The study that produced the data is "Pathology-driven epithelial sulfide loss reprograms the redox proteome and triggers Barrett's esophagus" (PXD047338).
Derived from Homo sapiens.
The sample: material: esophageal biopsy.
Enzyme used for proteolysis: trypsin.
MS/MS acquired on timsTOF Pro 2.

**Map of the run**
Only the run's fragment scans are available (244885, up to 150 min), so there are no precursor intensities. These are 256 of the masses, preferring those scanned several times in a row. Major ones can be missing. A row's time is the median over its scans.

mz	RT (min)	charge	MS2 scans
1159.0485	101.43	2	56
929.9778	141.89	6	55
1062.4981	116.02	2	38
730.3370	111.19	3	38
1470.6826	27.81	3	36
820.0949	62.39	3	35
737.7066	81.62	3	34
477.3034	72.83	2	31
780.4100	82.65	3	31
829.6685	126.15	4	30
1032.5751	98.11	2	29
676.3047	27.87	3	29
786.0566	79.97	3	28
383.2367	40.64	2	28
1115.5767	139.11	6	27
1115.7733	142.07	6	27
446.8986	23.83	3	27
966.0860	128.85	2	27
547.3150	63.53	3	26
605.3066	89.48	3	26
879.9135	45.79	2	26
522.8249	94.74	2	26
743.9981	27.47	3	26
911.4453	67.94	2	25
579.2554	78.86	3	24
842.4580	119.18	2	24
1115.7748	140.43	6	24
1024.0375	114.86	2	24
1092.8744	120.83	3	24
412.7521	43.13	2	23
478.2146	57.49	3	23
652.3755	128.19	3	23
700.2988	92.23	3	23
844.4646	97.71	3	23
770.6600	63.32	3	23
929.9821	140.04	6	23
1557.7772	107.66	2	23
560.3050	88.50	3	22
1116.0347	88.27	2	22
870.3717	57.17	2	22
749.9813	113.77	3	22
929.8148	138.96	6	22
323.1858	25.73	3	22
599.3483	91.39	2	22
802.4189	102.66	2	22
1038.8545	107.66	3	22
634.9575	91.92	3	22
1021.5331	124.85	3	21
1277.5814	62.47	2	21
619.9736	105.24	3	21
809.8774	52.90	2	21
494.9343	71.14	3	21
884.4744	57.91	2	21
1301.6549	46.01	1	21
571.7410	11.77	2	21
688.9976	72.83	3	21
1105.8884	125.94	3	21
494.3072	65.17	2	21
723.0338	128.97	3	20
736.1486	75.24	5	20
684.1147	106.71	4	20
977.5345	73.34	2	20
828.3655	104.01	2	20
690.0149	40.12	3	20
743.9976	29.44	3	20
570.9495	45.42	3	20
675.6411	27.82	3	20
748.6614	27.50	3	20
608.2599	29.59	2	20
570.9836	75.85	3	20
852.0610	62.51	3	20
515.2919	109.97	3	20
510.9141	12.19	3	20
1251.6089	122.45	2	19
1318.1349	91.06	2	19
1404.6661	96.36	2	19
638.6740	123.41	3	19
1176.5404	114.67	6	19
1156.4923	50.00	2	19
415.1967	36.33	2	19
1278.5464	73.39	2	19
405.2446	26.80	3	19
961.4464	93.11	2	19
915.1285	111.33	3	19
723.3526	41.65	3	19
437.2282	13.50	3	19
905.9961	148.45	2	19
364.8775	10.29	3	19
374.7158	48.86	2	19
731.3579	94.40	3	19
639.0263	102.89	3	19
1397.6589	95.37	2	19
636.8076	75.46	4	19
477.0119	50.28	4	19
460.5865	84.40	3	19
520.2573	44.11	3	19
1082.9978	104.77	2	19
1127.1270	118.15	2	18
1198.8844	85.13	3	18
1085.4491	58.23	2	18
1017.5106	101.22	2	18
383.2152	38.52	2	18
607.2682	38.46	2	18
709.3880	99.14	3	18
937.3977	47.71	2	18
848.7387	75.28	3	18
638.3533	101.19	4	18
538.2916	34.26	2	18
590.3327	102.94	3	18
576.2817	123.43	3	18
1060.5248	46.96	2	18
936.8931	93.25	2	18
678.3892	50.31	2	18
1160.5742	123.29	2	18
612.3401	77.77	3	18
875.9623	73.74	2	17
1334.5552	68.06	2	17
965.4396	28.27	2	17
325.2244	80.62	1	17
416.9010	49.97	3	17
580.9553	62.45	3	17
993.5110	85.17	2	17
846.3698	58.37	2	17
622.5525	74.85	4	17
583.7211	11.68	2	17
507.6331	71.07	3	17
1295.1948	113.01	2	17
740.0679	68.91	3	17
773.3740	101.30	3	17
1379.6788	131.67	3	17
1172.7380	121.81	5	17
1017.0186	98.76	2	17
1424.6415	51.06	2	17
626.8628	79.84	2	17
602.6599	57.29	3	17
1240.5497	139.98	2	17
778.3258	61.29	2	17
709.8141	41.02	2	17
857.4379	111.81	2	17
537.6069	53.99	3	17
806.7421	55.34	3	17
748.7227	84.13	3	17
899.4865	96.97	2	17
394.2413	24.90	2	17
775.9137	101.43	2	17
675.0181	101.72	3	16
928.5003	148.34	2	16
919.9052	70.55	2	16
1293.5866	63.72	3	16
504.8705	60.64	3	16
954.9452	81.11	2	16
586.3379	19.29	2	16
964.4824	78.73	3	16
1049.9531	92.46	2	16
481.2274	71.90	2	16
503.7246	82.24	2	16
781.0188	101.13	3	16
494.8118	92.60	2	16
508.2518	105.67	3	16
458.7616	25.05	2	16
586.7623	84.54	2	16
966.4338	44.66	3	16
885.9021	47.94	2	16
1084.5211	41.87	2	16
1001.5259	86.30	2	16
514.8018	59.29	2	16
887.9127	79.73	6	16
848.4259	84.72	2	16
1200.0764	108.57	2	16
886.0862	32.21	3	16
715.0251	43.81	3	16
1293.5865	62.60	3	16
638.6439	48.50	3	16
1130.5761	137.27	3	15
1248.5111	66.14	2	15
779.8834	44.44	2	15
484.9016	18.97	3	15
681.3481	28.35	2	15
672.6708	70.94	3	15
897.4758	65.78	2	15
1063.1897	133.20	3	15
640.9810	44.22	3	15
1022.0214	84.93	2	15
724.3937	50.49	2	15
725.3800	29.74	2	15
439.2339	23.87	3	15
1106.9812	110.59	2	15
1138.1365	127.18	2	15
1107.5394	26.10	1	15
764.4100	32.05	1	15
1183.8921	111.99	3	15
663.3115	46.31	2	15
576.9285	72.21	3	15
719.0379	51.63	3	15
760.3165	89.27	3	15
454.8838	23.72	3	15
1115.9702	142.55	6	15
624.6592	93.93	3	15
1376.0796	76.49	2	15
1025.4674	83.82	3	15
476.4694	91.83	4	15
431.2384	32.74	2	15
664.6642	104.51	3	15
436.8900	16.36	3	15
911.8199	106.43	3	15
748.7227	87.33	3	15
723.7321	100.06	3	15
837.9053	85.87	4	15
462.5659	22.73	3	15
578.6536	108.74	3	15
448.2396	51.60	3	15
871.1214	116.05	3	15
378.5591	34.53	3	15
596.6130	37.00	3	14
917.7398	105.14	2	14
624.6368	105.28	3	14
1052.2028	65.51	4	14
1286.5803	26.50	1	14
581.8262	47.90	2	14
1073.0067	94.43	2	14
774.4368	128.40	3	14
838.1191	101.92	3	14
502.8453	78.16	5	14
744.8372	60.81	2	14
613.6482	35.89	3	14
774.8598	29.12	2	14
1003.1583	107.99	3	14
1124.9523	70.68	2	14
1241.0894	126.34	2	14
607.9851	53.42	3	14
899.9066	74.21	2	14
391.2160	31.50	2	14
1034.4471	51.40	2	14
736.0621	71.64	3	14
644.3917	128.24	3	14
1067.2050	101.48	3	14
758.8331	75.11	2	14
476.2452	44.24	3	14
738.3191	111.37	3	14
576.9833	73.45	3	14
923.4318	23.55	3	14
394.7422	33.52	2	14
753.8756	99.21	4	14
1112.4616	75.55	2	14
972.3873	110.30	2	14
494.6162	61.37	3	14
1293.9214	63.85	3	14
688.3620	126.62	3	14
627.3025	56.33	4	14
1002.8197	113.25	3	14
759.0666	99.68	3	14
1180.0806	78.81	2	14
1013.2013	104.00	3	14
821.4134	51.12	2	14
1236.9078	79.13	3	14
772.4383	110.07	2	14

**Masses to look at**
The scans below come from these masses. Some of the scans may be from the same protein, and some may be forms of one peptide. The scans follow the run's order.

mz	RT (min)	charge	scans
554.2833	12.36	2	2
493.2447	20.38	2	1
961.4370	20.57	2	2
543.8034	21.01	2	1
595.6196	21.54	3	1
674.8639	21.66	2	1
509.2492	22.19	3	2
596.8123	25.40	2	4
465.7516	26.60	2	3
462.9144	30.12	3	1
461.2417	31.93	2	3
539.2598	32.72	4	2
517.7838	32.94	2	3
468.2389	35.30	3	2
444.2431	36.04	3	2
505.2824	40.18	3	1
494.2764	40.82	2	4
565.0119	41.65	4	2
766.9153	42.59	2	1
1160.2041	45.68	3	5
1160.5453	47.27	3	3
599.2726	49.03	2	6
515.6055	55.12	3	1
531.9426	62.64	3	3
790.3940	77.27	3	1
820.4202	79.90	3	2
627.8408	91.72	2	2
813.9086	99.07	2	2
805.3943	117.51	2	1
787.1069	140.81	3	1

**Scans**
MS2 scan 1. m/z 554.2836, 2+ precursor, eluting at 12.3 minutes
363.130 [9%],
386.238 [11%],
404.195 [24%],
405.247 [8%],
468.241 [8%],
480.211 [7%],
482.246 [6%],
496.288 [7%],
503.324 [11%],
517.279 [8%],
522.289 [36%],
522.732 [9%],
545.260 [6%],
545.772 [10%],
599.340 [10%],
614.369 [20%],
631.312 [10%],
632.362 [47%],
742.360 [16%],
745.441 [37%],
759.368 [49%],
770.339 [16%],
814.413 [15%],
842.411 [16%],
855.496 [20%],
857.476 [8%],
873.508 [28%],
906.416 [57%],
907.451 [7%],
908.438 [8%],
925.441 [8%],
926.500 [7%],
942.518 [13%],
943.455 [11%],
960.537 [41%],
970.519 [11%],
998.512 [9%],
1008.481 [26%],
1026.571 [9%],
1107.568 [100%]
Top candidate: M(+15.99)SQLEVKEK (very high, 99%)
What each peak is:
* 363.130 = b3
* 386.238 = y3-H2O
* 503.324 = y4
* 522.289 = p-CH4SO++
* 545.772 = p-NH3++
* 632.362 = y5
* 745.441 = y6
* 814.413 = b7-H2O
* 855.496 = y7-H2O
* 873.508 = y7
* 942.518 = y8-H2O
* 943.455 = b8-H2O
* 960.537 = y8
* 1107.568 = p

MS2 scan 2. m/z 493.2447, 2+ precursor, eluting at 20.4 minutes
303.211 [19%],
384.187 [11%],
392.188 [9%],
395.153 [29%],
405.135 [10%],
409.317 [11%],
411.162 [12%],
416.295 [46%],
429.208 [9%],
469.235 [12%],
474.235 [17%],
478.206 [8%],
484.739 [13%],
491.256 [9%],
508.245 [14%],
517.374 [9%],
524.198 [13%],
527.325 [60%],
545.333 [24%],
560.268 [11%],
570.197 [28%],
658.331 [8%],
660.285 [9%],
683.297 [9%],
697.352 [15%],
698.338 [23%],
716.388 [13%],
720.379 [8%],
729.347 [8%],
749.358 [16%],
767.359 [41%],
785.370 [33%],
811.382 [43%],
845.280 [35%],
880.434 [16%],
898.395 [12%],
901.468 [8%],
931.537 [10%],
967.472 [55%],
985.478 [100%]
Top candidate: SLSEEIKR with an aluminium ion in place of three protons (+23.958 Da) (unlocalised) (high, 90%)
What each peak is:
* 303.211 = y2
* 384.187 = y6-H2O++
* 416.295 = y3
* 484.739 = p-NH3++
* 527.325 = y4-H2O
* 545.333 = y4
* 570.197 = b5
* 698.338 = y5
* 767.359 = y6-H2O
* 785.370 = y6
* 811.382 = b7
* 880.434 = y7-H2O
* 985.478 = p

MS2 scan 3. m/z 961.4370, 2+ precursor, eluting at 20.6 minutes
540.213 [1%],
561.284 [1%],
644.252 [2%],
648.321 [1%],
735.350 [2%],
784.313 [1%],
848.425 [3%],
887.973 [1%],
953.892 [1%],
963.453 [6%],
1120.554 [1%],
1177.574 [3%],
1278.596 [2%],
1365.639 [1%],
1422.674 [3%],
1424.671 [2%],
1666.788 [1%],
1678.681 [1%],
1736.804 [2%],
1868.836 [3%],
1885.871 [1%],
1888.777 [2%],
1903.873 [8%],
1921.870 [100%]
Top candidate: GQGEQGSTGGTNISSTSEPK (high, 90%)
What each peak is:
* 540.213 = b6-NH3
* 561.284 = y5
* 644.252 = b7
* 648.321 = y6
* 735.350 = y7
* 784.313 = b9-H2O
* 848.425 = y8
* 1120.554 = y11
* 1177.574 = y12
* 1278.596 = y13
* 1365.639 = y14
* 1422.674 = y15
* 1736.804 = y18
* 1921.870 = p

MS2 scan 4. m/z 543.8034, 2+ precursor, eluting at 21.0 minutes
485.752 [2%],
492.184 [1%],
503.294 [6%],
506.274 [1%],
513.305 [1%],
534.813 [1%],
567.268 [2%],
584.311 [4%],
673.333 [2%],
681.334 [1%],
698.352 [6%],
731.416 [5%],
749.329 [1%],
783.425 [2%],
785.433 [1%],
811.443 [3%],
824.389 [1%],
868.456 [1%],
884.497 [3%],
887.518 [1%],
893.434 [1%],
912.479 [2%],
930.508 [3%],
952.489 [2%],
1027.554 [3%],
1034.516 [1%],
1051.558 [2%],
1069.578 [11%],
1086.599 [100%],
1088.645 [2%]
Top candidate: RAQIDNLTR (very high, 99%)
What each peak is:
* 503.294 = y4
* 584.311 = b5
* 681.334 = b6-NH3
* 698.352 = b6
* 731.416 = y6
* 811.443 = b7
* 884.497 = a8
* 912.479 = b8
* 930.508 = y8
* 1086.599 = p

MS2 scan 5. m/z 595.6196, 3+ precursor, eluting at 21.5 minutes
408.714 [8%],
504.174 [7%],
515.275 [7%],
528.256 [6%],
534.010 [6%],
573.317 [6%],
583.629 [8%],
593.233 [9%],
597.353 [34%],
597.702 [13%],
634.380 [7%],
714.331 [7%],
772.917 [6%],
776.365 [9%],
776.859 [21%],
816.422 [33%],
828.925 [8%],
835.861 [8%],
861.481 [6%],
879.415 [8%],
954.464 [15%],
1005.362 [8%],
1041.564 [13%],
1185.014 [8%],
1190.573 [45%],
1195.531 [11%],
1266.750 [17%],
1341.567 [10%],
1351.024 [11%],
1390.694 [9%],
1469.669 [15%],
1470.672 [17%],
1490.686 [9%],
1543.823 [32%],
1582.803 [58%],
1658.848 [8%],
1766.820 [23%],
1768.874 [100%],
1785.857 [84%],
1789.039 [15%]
Top candidate: TTIKEISM(+31.99)QKEDDSK (low, 40%)
What each peak is:
* 528.256 = y13+++
* 573.317 = b5
* 593.233 = y5
* 1341.567 = y11
* 1469.669 = y12
* 1470.672 = y12 13C

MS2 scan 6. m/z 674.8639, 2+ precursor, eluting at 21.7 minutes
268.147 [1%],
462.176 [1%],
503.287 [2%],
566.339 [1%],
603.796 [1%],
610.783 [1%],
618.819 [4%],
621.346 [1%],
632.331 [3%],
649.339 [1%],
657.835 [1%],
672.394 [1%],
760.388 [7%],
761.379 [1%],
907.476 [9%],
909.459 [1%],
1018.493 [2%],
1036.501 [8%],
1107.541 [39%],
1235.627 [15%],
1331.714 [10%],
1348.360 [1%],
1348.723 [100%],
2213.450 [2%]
Top candidate: LKAEFQEEAKR (very high, 99%)
What each peak is:
* 503.287 = y4
* 632.331 = y5
* 760.388 = y6
* 907.476 = y7
* 1018.493 = y8-H2O
* 1036.501 = y8
* 1107.541 = y9
* 1235.627 = y10

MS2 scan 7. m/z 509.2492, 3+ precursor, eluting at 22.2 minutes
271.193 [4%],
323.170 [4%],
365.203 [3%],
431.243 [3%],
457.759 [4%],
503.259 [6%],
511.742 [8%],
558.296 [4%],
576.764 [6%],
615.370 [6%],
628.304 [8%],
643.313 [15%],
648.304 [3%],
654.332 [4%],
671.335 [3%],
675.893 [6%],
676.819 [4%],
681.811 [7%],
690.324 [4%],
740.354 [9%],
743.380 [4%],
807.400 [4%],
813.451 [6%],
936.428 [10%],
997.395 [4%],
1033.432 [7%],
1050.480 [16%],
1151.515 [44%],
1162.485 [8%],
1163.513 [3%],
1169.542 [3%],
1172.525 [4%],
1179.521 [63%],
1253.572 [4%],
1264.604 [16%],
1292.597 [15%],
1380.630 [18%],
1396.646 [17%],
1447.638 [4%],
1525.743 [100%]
Top candidate: RRW(+15.99)EYENELSK (very low, 30%)
What each peak is:
* 676.819 = y10-NH3++
* 681.811 = b10-NH3++
* 690.324 = b10++
* 807.400 = b5
* 936.428 = b6
* 1033.432 = b7-NH3
* 1050.480 = b7
* 1162.485 = b8-NH3
* 1179.521 = b8
* 1264.604 = a9
* 1292.597 = b9
* 1525.743 = p

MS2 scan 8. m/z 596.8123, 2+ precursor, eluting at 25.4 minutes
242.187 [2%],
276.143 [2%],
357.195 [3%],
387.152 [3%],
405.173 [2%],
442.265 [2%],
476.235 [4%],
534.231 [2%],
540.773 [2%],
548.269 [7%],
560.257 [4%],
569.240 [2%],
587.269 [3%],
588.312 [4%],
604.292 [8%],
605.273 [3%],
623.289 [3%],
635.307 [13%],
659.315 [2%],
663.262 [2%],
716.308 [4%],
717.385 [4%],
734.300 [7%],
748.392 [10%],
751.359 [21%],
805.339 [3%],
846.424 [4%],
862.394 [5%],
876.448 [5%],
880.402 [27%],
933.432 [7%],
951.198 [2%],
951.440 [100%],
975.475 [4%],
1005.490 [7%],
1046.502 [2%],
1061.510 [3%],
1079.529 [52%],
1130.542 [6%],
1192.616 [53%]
Compared with scan 6, the neutral mass is about 156.10 Da lighter. Moved by the same mass: scan 6's y5 to 476.235 (y4 here), y6 to 604.292 (y5 here), y7 to 751.359 (y6 here), y8 to 880.402 (y7 here), y9 to 951.440 (y8 here).
Top candidate: LKAEFQEEAK (very high, 99%)
What each peak is:
* 242.187 = b2
* 387.152 = internal QEE
* 405.173 = internal EFQ
* 442.265 = b4
* 476.235 = y4
* 587.269 = y5-NH3
* 604.292 = y5
* 717.385 = b6
* 751.359 = y6
* 846.424 = b7
* 862.394 = y7-H2O
* 880.402 = y7
* 933.432 = y8-H2O
* 951.440 = y8
* 975.475 = b8
* 1046.502 = b9
* 1061.510 = y9-H2O
* 1079.529 = y9
* 1192.616 = p

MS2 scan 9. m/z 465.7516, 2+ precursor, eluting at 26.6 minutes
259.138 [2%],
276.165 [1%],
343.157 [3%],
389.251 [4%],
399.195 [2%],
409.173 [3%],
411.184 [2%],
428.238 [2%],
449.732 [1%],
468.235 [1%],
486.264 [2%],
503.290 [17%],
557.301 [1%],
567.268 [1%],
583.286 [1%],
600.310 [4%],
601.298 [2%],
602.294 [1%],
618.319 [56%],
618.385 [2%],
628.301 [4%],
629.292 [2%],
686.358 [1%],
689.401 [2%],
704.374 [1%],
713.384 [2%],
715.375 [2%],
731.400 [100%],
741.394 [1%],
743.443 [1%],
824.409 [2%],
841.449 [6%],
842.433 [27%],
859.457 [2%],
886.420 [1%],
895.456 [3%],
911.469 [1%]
Top candidate: AQIDNLTR (very high, 99%)
What each peak is:
* 259.138 = y2-NH3
* 276.165 = y2
* 343.157 = internal IDN
* 389.251 = y3
* 411.184 = b4-NH3
* 486.264 = y4-NH3
* 503.290 = y4
* 600.310 = y5-H2O
* 618.319 = y5
* 713.384 = y6-H2O
* 731.400 = y6
* 841.449 = y7-H2O
* 842.433 = y7-NH3
* 859.457 = y7

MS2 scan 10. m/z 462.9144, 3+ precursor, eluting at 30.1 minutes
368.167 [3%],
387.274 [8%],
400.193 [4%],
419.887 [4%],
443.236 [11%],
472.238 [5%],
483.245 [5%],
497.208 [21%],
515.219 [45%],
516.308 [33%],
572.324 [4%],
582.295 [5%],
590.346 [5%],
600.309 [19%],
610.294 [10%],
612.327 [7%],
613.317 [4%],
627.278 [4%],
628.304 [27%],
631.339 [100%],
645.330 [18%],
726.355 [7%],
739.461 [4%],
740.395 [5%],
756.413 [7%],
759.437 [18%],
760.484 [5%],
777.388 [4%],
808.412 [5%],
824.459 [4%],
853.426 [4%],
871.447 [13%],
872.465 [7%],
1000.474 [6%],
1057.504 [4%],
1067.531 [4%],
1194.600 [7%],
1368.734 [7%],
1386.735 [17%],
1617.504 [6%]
Top candidate: ENRDLKDEIVR (very high, 99%)
What each peak is:
* 387.274 = y3
* 400.193 = b3
* 472.238 = internal DLKD
* 497.208 = b4-H2O
* 515.219 = b4
* 516.308 = y4
* 572.324 = y9++
* 600.309 = a5
* 610.294 = b5-H2O
* 628.304 = b5
* 631.339 = y5
* 756.413 = b6
* 759.437 = y6
* 853.426 = b7-H2O
* 1000.474 = b8
* 1194.600 = b10-H2O
* 1386.735 = p

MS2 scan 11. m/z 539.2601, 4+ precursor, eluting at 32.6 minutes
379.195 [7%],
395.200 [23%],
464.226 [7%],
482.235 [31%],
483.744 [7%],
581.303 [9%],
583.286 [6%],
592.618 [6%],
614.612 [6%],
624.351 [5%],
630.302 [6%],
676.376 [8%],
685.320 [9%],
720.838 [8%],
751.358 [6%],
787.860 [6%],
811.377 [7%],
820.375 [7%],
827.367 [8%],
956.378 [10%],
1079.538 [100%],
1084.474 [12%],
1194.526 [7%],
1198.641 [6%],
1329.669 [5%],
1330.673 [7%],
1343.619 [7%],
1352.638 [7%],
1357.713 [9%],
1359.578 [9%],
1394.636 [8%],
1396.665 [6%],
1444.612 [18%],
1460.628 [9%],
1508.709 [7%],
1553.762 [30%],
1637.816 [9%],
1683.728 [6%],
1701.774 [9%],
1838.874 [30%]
Top candidate: TTIHQLTM(+15.99)QKEEDTSGYR (very high, 99%)
What each peak is:
* 395.200 = y3
* 464.226 = y4-H2O
* 482.235 = y4
* 581.303 = b5
* 583.286 = y5
* 676.376 = b6-H2O
* 827.367 = y7
* 956.378 = y8
* 1084.474 = y9
* 1194.526 = y10-H2O
* 1198.641 = b10
* 1359.578 = y11
* 1460.628 = y12
* 1701.774 = y14

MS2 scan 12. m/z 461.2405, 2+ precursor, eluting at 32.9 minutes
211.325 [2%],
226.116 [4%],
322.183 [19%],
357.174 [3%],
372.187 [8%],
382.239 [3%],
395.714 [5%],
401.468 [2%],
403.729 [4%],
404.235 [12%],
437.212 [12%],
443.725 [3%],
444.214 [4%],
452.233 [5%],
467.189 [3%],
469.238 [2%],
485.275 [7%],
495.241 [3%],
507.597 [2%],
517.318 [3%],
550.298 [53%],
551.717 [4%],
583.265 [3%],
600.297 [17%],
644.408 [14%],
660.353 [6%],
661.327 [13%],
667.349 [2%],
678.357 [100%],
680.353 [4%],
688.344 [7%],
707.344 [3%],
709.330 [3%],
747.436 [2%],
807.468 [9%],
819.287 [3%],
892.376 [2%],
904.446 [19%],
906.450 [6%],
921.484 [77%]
Top candidate: DKQIDFR (very high, 99%)
What each peak is:
* 226.116 = b2-H2O
* 322.183 = y2
* 357.174 = internal QID
* 372.187 = b3
* 403.729 = y6++
* 437.212 = y3
* 452.233 = p-H2O++
* 485.275 = b4
* 550.298 = y4
* 583.265 = b5-NH3
* 600.297 = b5
* 661.327 = y5-NH3
* 678.357 = y5

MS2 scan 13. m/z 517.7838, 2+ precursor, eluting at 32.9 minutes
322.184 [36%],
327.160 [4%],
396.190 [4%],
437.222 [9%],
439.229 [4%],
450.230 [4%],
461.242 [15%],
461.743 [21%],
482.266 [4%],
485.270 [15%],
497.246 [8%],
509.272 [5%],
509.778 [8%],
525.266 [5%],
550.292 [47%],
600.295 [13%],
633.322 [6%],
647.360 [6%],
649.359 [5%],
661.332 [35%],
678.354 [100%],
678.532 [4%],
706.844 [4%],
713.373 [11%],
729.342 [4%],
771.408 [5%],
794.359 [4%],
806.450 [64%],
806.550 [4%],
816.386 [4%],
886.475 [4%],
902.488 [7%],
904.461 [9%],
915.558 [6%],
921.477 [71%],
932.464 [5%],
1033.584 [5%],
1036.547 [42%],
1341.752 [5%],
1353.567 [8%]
Relative to scan 12, the neutral mass is about 113.09 Da heavier. Shared peaks include that scan's y2, y4 and y5. Shifted by that mass: scan 12's b3 to 485.270 (b4 here), b5 to 713.373 (b6 here).
Top candidate: IDKQIDFR (very high, 99%)
What each peak is:
* 322.184 = y2
* 461.242 = y7++
* 485.270 = b4
* 509.272 = p-NH3++
* 550.292 = y4
* 661.332 = y5-NH3
* 678.354 = y5
* 713.373 = b6
* 806.450 = y6
* 921.477 = y7

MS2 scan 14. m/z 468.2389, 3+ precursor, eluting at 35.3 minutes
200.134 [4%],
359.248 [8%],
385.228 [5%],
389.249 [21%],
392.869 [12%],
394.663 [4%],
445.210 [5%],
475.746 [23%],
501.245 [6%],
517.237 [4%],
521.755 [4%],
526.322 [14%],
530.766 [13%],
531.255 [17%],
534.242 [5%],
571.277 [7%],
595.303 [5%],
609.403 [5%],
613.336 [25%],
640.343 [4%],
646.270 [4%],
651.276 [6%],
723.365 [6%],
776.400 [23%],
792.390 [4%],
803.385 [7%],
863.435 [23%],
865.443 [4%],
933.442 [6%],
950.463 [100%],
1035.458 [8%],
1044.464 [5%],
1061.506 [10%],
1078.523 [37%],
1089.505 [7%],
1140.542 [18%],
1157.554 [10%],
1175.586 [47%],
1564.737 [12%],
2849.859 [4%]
Top candidate: NLPQSSYSHLTR (very high, 99%)
What each peak is:
* 389.249 = y3
* 501.245 = internal YSHL
* 530.766 = y9-H2O++
* 531.255 = y9-NH3++
* 613.336 = y5
* 776.400 = y6
* 863.435 = y7
* 933.442 = y8-NH3
* 950.463 = y8
* 1061.506 = y9-NH3
* 1078.523 = y9
* 1157.554 = y10-H2O
* 1175.586 = y10

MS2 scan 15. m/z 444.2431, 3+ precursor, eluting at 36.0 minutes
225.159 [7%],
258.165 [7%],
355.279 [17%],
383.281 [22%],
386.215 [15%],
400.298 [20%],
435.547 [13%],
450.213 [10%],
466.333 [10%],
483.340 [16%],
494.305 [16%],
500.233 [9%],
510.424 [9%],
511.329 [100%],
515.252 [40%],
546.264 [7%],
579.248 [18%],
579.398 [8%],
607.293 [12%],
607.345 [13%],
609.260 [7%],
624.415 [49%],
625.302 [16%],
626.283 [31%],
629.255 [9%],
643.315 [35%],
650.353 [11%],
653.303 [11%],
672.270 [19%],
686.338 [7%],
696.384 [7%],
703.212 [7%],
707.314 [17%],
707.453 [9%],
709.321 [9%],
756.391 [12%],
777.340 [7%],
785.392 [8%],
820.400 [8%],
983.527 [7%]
Top candidate: RLLQLQEQM(+15.99)R (very high, 99%)
What each peak is:
* 355.279 = a3
* 383.281 = b3
* 386.215 = y3-CH4SO
* 450.213 = y3
* 483.340 = a4
* 494.305 = b4-NH3
* 511.329 = b4
* 579.248 = y4
* 624.415 = b5
* 643.315 = y5-CH4SO
* 707.314 = y5
* 820.400 = y6

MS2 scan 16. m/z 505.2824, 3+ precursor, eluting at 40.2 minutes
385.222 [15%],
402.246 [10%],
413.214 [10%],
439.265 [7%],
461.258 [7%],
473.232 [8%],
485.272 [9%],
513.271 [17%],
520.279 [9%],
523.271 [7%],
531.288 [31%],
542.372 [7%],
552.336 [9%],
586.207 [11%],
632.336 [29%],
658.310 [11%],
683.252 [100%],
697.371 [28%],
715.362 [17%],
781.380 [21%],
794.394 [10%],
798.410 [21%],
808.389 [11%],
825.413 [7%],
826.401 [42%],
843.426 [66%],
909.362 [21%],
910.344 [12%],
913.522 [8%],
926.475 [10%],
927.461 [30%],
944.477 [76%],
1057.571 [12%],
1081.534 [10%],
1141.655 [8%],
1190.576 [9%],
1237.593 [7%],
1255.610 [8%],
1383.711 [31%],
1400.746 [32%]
Top candidate: LKNTLTQT(-18.01)TENLR (high, 90%)
What each peak is:
* 385.222 = y3-NH3
* 402.246 = y3
* 413.214 = y7-H2O++
* 439.265 = b4-H2O
* 513.271 = y4-H2O
* 520.279 = y9-H2O++
* 531.288 = y4
* 632.336 = y5
* 825.413 = y7-H2O
* 826.401 = y7-NH3
* 843.426 = y7
* 926.475 = y8-H2O
* 927.461 = y8-NH3
* 944.477 = y8
* 1057.571 = y9
* 1383.711 = y12-NH3
* 1400.746 = y12

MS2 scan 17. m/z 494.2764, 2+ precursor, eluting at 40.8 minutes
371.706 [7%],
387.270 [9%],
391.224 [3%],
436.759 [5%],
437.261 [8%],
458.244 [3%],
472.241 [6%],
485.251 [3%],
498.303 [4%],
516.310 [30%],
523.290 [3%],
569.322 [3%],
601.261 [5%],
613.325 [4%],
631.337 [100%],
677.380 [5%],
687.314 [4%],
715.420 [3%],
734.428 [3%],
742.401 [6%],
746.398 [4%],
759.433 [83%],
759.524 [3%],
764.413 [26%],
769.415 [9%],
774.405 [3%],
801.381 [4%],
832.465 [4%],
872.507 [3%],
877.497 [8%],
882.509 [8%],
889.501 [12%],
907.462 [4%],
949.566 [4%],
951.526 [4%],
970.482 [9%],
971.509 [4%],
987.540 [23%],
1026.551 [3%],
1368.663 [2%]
Compared with scan 10, this peptide measures about 399.18 Da lighter. The peaks in common include that scan's y3, y4, y5 and y6.
Top candidate: DLKDEIVR (very high, 99%)
What each peak is:
* 371.706 = y6-NH3++
* 387.270 = y3
* 436.759 = y7++
* 472.241 = b4
* 498.303 = y4-H2O
* 516.310 = y4
* 613.325 = y5-H2O
* 631.337 = y5
* 742.401 = y6-NH3
* 759.433 = y6
* 872.507 = y7
* 987.540 = p

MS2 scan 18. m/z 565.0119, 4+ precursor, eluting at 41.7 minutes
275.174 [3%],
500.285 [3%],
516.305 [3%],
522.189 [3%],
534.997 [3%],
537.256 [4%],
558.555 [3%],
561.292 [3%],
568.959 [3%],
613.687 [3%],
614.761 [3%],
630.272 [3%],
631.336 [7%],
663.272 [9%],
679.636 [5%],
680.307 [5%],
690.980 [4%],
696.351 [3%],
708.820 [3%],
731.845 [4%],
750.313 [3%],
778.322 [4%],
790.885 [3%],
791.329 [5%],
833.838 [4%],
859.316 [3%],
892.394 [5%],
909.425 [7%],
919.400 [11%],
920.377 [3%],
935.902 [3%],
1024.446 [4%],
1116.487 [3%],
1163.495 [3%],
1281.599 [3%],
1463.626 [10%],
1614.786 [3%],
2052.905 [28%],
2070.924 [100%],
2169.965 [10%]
Top candidate: SVEDRFDQQKN(+0.98)DYDQLQK (high, 85%)
What each peak is:
* 275.174 = y2
* 516.305 = y4
* 631.336 = y5
* 690.980 = y16+++
* 892.394 = y7-NH3
* 909.425 = y7
* 1024.446 = y8
* 1463.626 = b12
* 2052.905 = y16-H2O
* 2070.924 = y16
* 2169.965 = y17

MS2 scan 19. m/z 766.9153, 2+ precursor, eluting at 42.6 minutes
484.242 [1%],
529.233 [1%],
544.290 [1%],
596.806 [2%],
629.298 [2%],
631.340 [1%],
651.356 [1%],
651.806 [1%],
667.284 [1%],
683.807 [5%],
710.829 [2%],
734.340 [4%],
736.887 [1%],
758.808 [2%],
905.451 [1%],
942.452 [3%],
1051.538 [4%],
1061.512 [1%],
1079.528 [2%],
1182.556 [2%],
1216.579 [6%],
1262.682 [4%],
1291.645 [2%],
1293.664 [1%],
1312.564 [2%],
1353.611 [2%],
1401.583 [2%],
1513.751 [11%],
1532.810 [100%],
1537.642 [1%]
Top candidate: LKN(+0.98)TLTQTTENLR (very low, 25%) / LKNTLTQTTEN(+0.98)LR (very low, 15%) / LKNTLTQ(+0.98)TTENLR (very low, 10%)
What each peak is for the leading candidate:
* 1291.645 = y11

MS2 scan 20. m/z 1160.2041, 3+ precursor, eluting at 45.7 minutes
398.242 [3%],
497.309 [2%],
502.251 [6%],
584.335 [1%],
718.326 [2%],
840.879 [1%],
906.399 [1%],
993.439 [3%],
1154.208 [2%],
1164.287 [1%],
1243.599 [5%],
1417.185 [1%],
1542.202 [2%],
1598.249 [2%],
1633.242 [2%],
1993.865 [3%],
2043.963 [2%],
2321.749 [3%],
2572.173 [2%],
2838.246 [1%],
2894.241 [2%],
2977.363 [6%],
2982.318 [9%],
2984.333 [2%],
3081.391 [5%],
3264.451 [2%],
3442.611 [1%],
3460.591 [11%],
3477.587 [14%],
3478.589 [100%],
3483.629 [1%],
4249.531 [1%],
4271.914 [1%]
Top candidate: NVALVSGDTENAKGQGEQGSTGGTNISSTSEPKEE (high, 90%)
What each peak is:
* 398.242 = b4
* 497.309 = b5
* 502.251 = y4
* 584.335 = b6
* 718.326 = y6
* 840.879 = y17++
* 906.399 = y8
* 993.439 = y9
* 1154.208 = p-H2O+++
* 1243.599 = b26++
* 1633.242 = y33++
* 2043.963 = b21
* 2838.246 = y28
* 2977.363 = b31
* 2982.318 = y30
* 3081.391 = y31
* 3478.589 = p

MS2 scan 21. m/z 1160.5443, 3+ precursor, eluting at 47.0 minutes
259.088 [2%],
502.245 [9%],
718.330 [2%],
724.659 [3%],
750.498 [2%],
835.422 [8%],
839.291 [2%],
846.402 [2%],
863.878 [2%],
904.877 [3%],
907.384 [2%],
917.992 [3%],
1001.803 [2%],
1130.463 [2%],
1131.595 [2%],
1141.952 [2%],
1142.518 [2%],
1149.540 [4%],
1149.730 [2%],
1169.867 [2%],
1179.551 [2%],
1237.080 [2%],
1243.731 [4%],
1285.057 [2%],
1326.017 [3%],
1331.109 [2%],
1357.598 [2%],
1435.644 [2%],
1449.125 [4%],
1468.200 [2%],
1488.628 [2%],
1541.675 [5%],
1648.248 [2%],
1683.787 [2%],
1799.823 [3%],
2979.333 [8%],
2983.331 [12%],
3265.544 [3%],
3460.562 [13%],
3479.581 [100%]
Top candidate: NVALVSGDTEN(+0.98)AKGQGEQGSTGGTNISSTSEPKEE (very low, 30%) / NVALVSGDTENAKGQGEQ(+0.98)GSTGGTNISSTSEPKEE (very low, 10%) / NVALVSGDTENAKGQ(+0.98)GEQGSTGGTNISSTSEPKEE (very low, 10%)
What each peak is for the leading candidate:
* 259.088 = y2-H2O
* 502.245 = y4
* 718.330 = y6
* 1331.109 = b28++
* 1435.644 = y14
* 1541.675 = y31++
* 1799.823 = b18
* 2983.331 = y30
* 3479.581 = p

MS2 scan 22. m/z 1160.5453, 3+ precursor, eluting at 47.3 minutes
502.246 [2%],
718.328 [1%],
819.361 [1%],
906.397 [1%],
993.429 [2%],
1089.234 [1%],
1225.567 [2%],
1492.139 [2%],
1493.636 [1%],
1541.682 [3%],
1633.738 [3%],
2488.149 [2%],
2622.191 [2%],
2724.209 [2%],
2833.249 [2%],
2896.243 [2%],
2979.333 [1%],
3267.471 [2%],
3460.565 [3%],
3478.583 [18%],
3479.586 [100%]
Top candidate: NVALVSGDTEN(+0.98)AKGQGEQGSTGGTNISSTSEPKEE (very low, 30%) / NVALVSGDTENAKGQGEQGSTGGTN(+0.98)ISSTSEPKEE (very low, 30%) / NVALVSGDTENAKGQGEQ(+0.98)GSTGGTNISSTSEPKEE (very low, 10%) / NVALVSGDTENAKGQ(+0.98)GEQGSTGGTNISSTSEPKEE (very low, 10%)
What each peak is for the leading candidate:
* 502.246 = y4
* 718.328 = y6
* 819.361 = y7
* 906.397 = y8
* 993.429 = y9
* 1492.139 = y30++
* 1541.682 = y31++
* 1633.738 = y33++
* 2724.209 = y27
* 2896.243 = y29
* 3479.586 = p

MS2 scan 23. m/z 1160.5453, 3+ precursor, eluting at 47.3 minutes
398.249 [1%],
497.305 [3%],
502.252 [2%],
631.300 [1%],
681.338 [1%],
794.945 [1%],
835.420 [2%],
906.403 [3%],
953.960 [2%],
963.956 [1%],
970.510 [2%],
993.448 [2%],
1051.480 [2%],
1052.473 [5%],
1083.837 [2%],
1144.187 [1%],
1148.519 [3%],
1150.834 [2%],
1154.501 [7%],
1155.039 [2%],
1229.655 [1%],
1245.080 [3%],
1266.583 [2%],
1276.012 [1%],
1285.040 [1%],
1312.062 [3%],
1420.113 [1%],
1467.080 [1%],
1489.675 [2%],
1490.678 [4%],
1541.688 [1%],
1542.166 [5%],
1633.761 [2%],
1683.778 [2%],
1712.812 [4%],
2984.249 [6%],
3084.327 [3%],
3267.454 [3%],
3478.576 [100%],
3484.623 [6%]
Top candidate: NVALVSGDTENAKGQGEQGSTGGTN(+0.98)ISSTSEPKEE (very low, 25%) / NVALVSGDTENAKGQGEQ(+0.98)GSTGGTNISSTSEPKEE (very low, 15%) / NVALVSGDTEN(+0.98)AKGQGEQGSTGGTNISSTSEPKEE (very low, 15%) / NVALVSGDTENAKGQ(+0.98)GEQGSTGGTNISSTSEPKEE (very low, 15%)
What each peak is for the leading candidate:
* 497.305 = b5
* 502.252 = y4
* 631.300 = y5
* 906.403 = y8
* 993.448 = y9
* 1155.039 = y23++
* 1312.062 = y26++
* 1420.113 = y28++
* 1489.675 = b31++
* 1541.688 = y31++
* 1633.761 = y33++

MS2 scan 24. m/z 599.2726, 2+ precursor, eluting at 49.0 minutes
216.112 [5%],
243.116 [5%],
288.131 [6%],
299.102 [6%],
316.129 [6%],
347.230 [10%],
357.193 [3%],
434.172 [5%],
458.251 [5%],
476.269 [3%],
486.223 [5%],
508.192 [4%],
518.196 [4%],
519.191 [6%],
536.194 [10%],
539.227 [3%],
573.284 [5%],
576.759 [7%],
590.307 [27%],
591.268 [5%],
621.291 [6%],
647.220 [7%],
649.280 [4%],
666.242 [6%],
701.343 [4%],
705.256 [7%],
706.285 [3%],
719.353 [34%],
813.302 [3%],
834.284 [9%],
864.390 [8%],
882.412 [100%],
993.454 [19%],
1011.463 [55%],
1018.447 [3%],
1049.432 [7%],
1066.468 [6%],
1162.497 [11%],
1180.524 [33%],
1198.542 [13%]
Top candidate: WEYENELSK (very high, 99%)
What each peak is:
* 288.131 = a2
* 316.129 = b2
* 347.230 = y3
* 458.251 = y4-H2O
* 476.269 = y4
* 536.194 = internal EYEN
* 573.284 = y5-NH3
* 590.307 = y5
* 701.343 = y6-H2O
* 705.256 = b5-NH3
* 719.353 = y6
* 834.284 = b6-NH3
* 864.390 = y7-H2O
* 882.412 = y7
* 993.454 = y8-H2O
* 1011.463 = y8

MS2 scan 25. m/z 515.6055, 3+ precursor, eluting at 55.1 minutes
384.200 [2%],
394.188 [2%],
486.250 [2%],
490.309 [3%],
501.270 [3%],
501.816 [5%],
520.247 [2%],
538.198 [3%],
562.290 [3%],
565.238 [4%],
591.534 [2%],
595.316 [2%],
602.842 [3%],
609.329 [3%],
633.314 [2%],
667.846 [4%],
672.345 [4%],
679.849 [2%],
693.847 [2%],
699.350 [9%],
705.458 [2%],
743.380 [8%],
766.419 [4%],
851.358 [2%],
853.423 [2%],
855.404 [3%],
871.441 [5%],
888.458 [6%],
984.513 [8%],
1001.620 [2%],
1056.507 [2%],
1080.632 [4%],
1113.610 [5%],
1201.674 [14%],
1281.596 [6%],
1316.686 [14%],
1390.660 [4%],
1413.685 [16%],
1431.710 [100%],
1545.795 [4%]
Top candidate: LN(+0.98)DSILQATEQRR (low, 50%) / LNDSILQATEQRR selected as M+1 (very low, 25%)
What each peak is for the leading candidate:
* 501.270 = y8++
* 672.345 = y5-NH3
* 743.380 = y6-NH3
* 871.441 = y7-NH3
* 888.458 = y7
* 984.513 = y8-NH3
* 1316.686 = y11
* 1413.685 = y12-H2O
* 1431.710 = y12

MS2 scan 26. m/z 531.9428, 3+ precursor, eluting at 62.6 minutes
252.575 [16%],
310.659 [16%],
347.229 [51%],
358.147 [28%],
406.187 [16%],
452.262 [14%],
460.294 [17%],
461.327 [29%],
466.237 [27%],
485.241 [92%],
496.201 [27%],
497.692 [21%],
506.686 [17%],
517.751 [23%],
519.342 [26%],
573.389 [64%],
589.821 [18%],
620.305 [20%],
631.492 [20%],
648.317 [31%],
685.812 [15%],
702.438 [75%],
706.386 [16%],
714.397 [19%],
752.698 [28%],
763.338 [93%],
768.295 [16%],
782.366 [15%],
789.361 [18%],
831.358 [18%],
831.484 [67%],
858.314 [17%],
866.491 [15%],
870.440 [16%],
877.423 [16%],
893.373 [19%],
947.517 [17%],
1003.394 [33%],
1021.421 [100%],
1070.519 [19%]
Top candidate: VRNN(+0.98)YDEEIISLK (moderate, 65%) / VRN(+0.98)NYDEEIISLK (very low, 30%)
What each peak is for the leading candidate:
* 347.229 = y3
* 485.241 = b4
* 573.389 = y5
* 648.317 = b5
* 702.438 = y6
* 763.338 = b6
* 831.484 = y7
* 1021.421 = b8

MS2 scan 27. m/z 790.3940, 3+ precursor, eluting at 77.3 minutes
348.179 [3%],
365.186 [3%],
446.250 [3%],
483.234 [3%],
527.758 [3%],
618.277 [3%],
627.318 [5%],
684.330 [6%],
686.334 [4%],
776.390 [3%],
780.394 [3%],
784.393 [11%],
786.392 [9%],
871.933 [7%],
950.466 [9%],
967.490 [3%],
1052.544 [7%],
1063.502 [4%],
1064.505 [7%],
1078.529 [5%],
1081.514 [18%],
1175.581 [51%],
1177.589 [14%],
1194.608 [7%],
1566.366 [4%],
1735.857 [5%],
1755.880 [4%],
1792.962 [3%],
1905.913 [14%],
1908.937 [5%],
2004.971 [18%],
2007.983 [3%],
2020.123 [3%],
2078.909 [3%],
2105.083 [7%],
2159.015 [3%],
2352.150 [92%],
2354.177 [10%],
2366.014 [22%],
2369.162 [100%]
Relative to scan 14, the neutral mass is about 966.47 Da heavier. Recurring here: scan 14's y6, y8, y9 and y10.
Top candidate: QHVVYGPWNLPQSSYSHLTR (very high, 99%)
What each peak is:
* 365.186 = b3
* 446.250 = b4-H2O
* 627.318 = b5
* 776.390 = y6
* 784.393 = p-H2O+++
* 786.392 = y13-NH3++
* 871.933 = y15++
* 950.466 = y8
* 967.490 = b8
* 1052.544 = y18++
* 1063.502 = b9-H2O
* 1064.505 = b9-NH3
* 1078.529 = y9
* 1081.514 = b9
* 1175.581 = y10
* 1177.589 = b10-NH3
* 1194.608 = b10
* 1905.913 = y16
* 2004.971 = y17
* 2369.162 = p

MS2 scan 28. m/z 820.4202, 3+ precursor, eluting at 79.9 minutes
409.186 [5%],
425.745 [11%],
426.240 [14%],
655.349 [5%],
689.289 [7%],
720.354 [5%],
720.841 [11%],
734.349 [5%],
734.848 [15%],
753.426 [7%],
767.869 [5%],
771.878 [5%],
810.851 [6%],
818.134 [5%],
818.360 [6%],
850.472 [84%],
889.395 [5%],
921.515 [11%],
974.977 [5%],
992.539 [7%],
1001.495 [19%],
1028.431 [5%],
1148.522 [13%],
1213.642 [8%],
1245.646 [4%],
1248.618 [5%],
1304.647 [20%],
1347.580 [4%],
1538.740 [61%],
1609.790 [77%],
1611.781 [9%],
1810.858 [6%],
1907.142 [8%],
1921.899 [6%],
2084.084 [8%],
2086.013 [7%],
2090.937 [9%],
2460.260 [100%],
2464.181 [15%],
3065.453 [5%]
Top candidate: (-17.03)-QLRPEHFQEVGYAAPPSPPLSR (low, 60%)
What each peak is:
* 425.745 = y8++
* 734.349 = b12++
* 753.426 = y7
* 850.472 = y8
* 921.515 = y9
* 992.539 = y10
* 1001.495 = b8-H2O
* 1304.647 = b11
* 1538.740 = b13
* 1609.790 = b14

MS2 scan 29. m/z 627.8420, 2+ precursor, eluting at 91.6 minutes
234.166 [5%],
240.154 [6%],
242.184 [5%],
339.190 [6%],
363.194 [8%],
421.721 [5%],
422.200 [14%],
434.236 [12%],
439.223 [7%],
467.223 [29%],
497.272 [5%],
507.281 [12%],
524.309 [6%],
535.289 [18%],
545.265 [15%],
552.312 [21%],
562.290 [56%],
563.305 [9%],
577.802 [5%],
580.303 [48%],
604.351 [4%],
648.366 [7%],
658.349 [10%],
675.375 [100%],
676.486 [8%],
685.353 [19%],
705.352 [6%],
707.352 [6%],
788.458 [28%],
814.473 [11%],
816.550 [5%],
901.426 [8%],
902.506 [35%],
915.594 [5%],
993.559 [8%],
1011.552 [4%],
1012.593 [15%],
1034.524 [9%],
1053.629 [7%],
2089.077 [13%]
Top candidate: (-17.03)-QLQNIIQATSR (very high, 99%)
What each peak is:
* 363.194 = y3
* 434.236 = y4
* 467.223 = b4
* 507.281 = y9-NH3++
* 545.265 = y5-NH3
* 552.312 = a5
* 562.290 = y5
* 580.303 = b5
* 658.349 = y6-NH3
* 675.375 = y6
* 788.458 = y7
* 902.506 = y8

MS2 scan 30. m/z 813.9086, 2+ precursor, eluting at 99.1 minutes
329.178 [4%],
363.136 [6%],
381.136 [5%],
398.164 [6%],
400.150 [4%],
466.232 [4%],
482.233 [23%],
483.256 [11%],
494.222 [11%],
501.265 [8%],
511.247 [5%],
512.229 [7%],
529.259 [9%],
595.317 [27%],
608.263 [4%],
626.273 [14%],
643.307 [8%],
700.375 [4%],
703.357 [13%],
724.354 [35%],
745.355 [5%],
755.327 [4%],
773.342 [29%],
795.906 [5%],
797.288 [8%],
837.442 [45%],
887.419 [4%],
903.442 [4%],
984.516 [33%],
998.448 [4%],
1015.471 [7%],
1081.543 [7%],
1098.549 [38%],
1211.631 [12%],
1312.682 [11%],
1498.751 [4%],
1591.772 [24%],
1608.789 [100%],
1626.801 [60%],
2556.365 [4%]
Top candidate: QGETLNFLEIGYSR (very high, 99%)
What each peak is:
* 329.178 = internal TLN
* 398.164 = b4-H2O
* 482.233 = y4
* 501.265 = a5
* 511.247 = b5-H2O
* 512.229 = b5-NH3
* 529.259 = b5
* 595.317 = y5
* 626.273 = b6-NH3
* 643.307 = b6
* 724.354 = y6
* 773.342 = b7-NH3
* 837.442 = y7
* 903.442 = b8
* 984.516 = y8
* 1015.471 = b9-NH3
* 1081.543 = y9-NH3
* 1098.549 = y9
* 1211.631 = y10
* 1312.682 = y11
* 1498.751 = y13
* 1626.801 = p

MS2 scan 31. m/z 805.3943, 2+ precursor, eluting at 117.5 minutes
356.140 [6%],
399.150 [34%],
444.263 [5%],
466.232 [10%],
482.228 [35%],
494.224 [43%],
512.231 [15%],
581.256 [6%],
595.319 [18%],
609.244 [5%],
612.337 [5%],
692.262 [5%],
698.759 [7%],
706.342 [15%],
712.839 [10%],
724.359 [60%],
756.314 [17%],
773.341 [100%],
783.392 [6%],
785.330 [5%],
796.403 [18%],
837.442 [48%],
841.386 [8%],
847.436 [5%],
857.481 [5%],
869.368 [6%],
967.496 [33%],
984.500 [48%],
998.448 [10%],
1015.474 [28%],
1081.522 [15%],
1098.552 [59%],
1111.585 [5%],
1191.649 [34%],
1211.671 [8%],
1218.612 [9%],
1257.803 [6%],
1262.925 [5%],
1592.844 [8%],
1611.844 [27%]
Against scan 30, the neutral mass is about 17.03 Da lighter. The peaks in common include scan 30's y4, y5, y6, y7, y8 and y9. Moved by the same mass: scan 30's b5 to 512.231.
Top candidate: (-17.03)-QGETLNFLEIGYSR (very high, 99%)
What each peak is:
* 399.150 = b4
* 482.228 = y4
* 494.224 = b5-H2O
* 512.231 = b5
* 595.319 = y5
* 609.244 = b6-NH3
* 706.342 = y6-H2O
* 724.359 = y6
* 756.314 = b7-NH3
* 773.341 = b7
* 837.442 = y7
* 967.496 = y8-NH3
* 984.500 = y8
* 998.448 = b9-NH3
* 1015.474 = b9
* 1081.522 = y9-NH3
* 1098.552 = y9

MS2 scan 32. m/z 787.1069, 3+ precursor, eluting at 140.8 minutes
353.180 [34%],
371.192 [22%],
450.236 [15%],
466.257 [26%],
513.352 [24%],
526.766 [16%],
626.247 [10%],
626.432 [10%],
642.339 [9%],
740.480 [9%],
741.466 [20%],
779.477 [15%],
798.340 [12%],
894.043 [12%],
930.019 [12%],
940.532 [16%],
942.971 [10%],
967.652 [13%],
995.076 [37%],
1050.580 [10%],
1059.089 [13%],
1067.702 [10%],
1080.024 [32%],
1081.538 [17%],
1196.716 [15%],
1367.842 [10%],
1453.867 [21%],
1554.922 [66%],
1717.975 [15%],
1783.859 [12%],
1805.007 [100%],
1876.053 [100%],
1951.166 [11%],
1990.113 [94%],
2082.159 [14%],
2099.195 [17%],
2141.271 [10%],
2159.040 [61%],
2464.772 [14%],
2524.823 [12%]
Top candidate: ELQLASYTSGLETLLNIPIKR (very high, 99%)
What each peak is:
* 353.180 = b3-H2O
* 371.192 = b3
* 466.257 = b4-H2O
* 513.352 = y4
* 626.432 = y5
* 642.339 = b6
* 740.480 = y6
* 930.019 = y17-NH3++
* 995.076 = y18++
* 1050.580 = y19-NH3++
* 1059.089 = y19++
* 1067.702 = y9
* 1196.716 = y10
* 1453.867 = y13
* 1554.922 = y14
* 1717.975 = y15
* 1805.007 = y16
* 1876.053 = y17
* 2099.195 = y19-H2O

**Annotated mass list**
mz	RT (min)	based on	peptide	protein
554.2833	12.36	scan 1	M(+15.99)SQLEVKEK	DSP
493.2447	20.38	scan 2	SLSEEIKR with an aluminium ion in place of three protons (+23.958 Da) (unlocalised)	DSP
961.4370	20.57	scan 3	GQGEQGSTGGTNISSTSEPK	ECM1
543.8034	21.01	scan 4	RAQIDNLTR	DSP
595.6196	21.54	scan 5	TTIKEISM(+31.99)QKEDDSK (only a guess)	DSP, if the peptide is right
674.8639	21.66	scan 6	LKAEFQEEAKR	DSP
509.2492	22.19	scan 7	RRW(+15.99)EYENELSK (only a guess)	DSP, if the peptide is right
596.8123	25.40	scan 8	LKAEFQEEAK	DSP
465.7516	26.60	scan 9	AQIDNLTR	DSP
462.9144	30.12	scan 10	ENRDLKDEIVR	DSP
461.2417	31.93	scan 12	DKQIDFR	DSP
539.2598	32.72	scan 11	TTIHQLTM(+15.99)QKEEDTSGYR	DSP
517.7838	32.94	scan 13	IDKQIDFR	DSP
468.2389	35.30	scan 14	NLPQSSYSHLTR	ECM1
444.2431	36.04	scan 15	RLLQLQEQM(+15.99)R	DSP
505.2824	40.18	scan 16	LKNTLTQT(-18.01)TENLR	DSP
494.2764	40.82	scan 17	DLKDEIVR	DSP
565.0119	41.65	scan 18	SVEDRFDQQKN(+0.98)DYDQLQK	DSP
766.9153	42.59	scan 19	LKN(+0.98)TLTQTTENLR (only a guess)	DSP, if the peptide is right
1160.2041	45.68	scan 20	NVALVSGDTENAKGQGEQGSTGGTNISSTSEPKEE	ECM1
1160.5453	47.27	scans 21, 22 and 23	NVALVSGDTEN(+0.98)AKGQGEQGSTGGTNISSTSEPKEE (only a guess)	ECM1, if the peptide is right
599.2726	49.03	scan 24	WEYENELSK	DSP
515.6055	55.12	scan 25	LN(+0.98)DSILQATEQRR (uncertain)	DSP, if the peptide is right
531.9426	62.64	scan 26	VRNN(+0.98)YDEEIISLK (site uncertain)	DSP
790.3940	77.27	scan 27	QHVVYGPWNLPQSSYSHLTR	ECM1
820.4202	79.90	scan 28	(-17.03)-QLRPEHFQEVGYAAPPSPPLSR (uncertain)	ECM1, if the peptide is right
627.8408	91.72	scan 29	(-17.03)-QLQNIIQATSR	DSP
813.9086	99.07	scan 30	QGETLNFLEIGYSR	ECM1
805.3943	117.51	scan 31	(-17.03)-QGETLNFLEIGYSR	ECM1
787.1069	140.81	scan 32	ELQLASYTSGLETLLNIPIKR	DSP

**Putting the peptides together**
- Scans 1, 2, 4, 6, 8, 9, 10, 11, 12, 13, 15, 16, 17, 18, 24, 26, 29 and 32: 18 peptides of Desmoplakin (DSP, P15924). These scans cover residues 141-150, 271-281, 316-324, 870-877, 962-982, 1127-1144, 1245-1255, 1330-1340, 1342-1363, 1375-1400 and 1404-1424 of its 2871 residues. Scans 5, 7, 19 and 25 may belong here too.
- Scans 3, 14, 20, 27, 30 and 31: 5 peptides of Extracellular matrix protein 1 (ECM1, Q16610). These scans cover residues 186-219 and 506-540 of its 540 residues. Scans 21, 22, 23 and 28 may belong here too.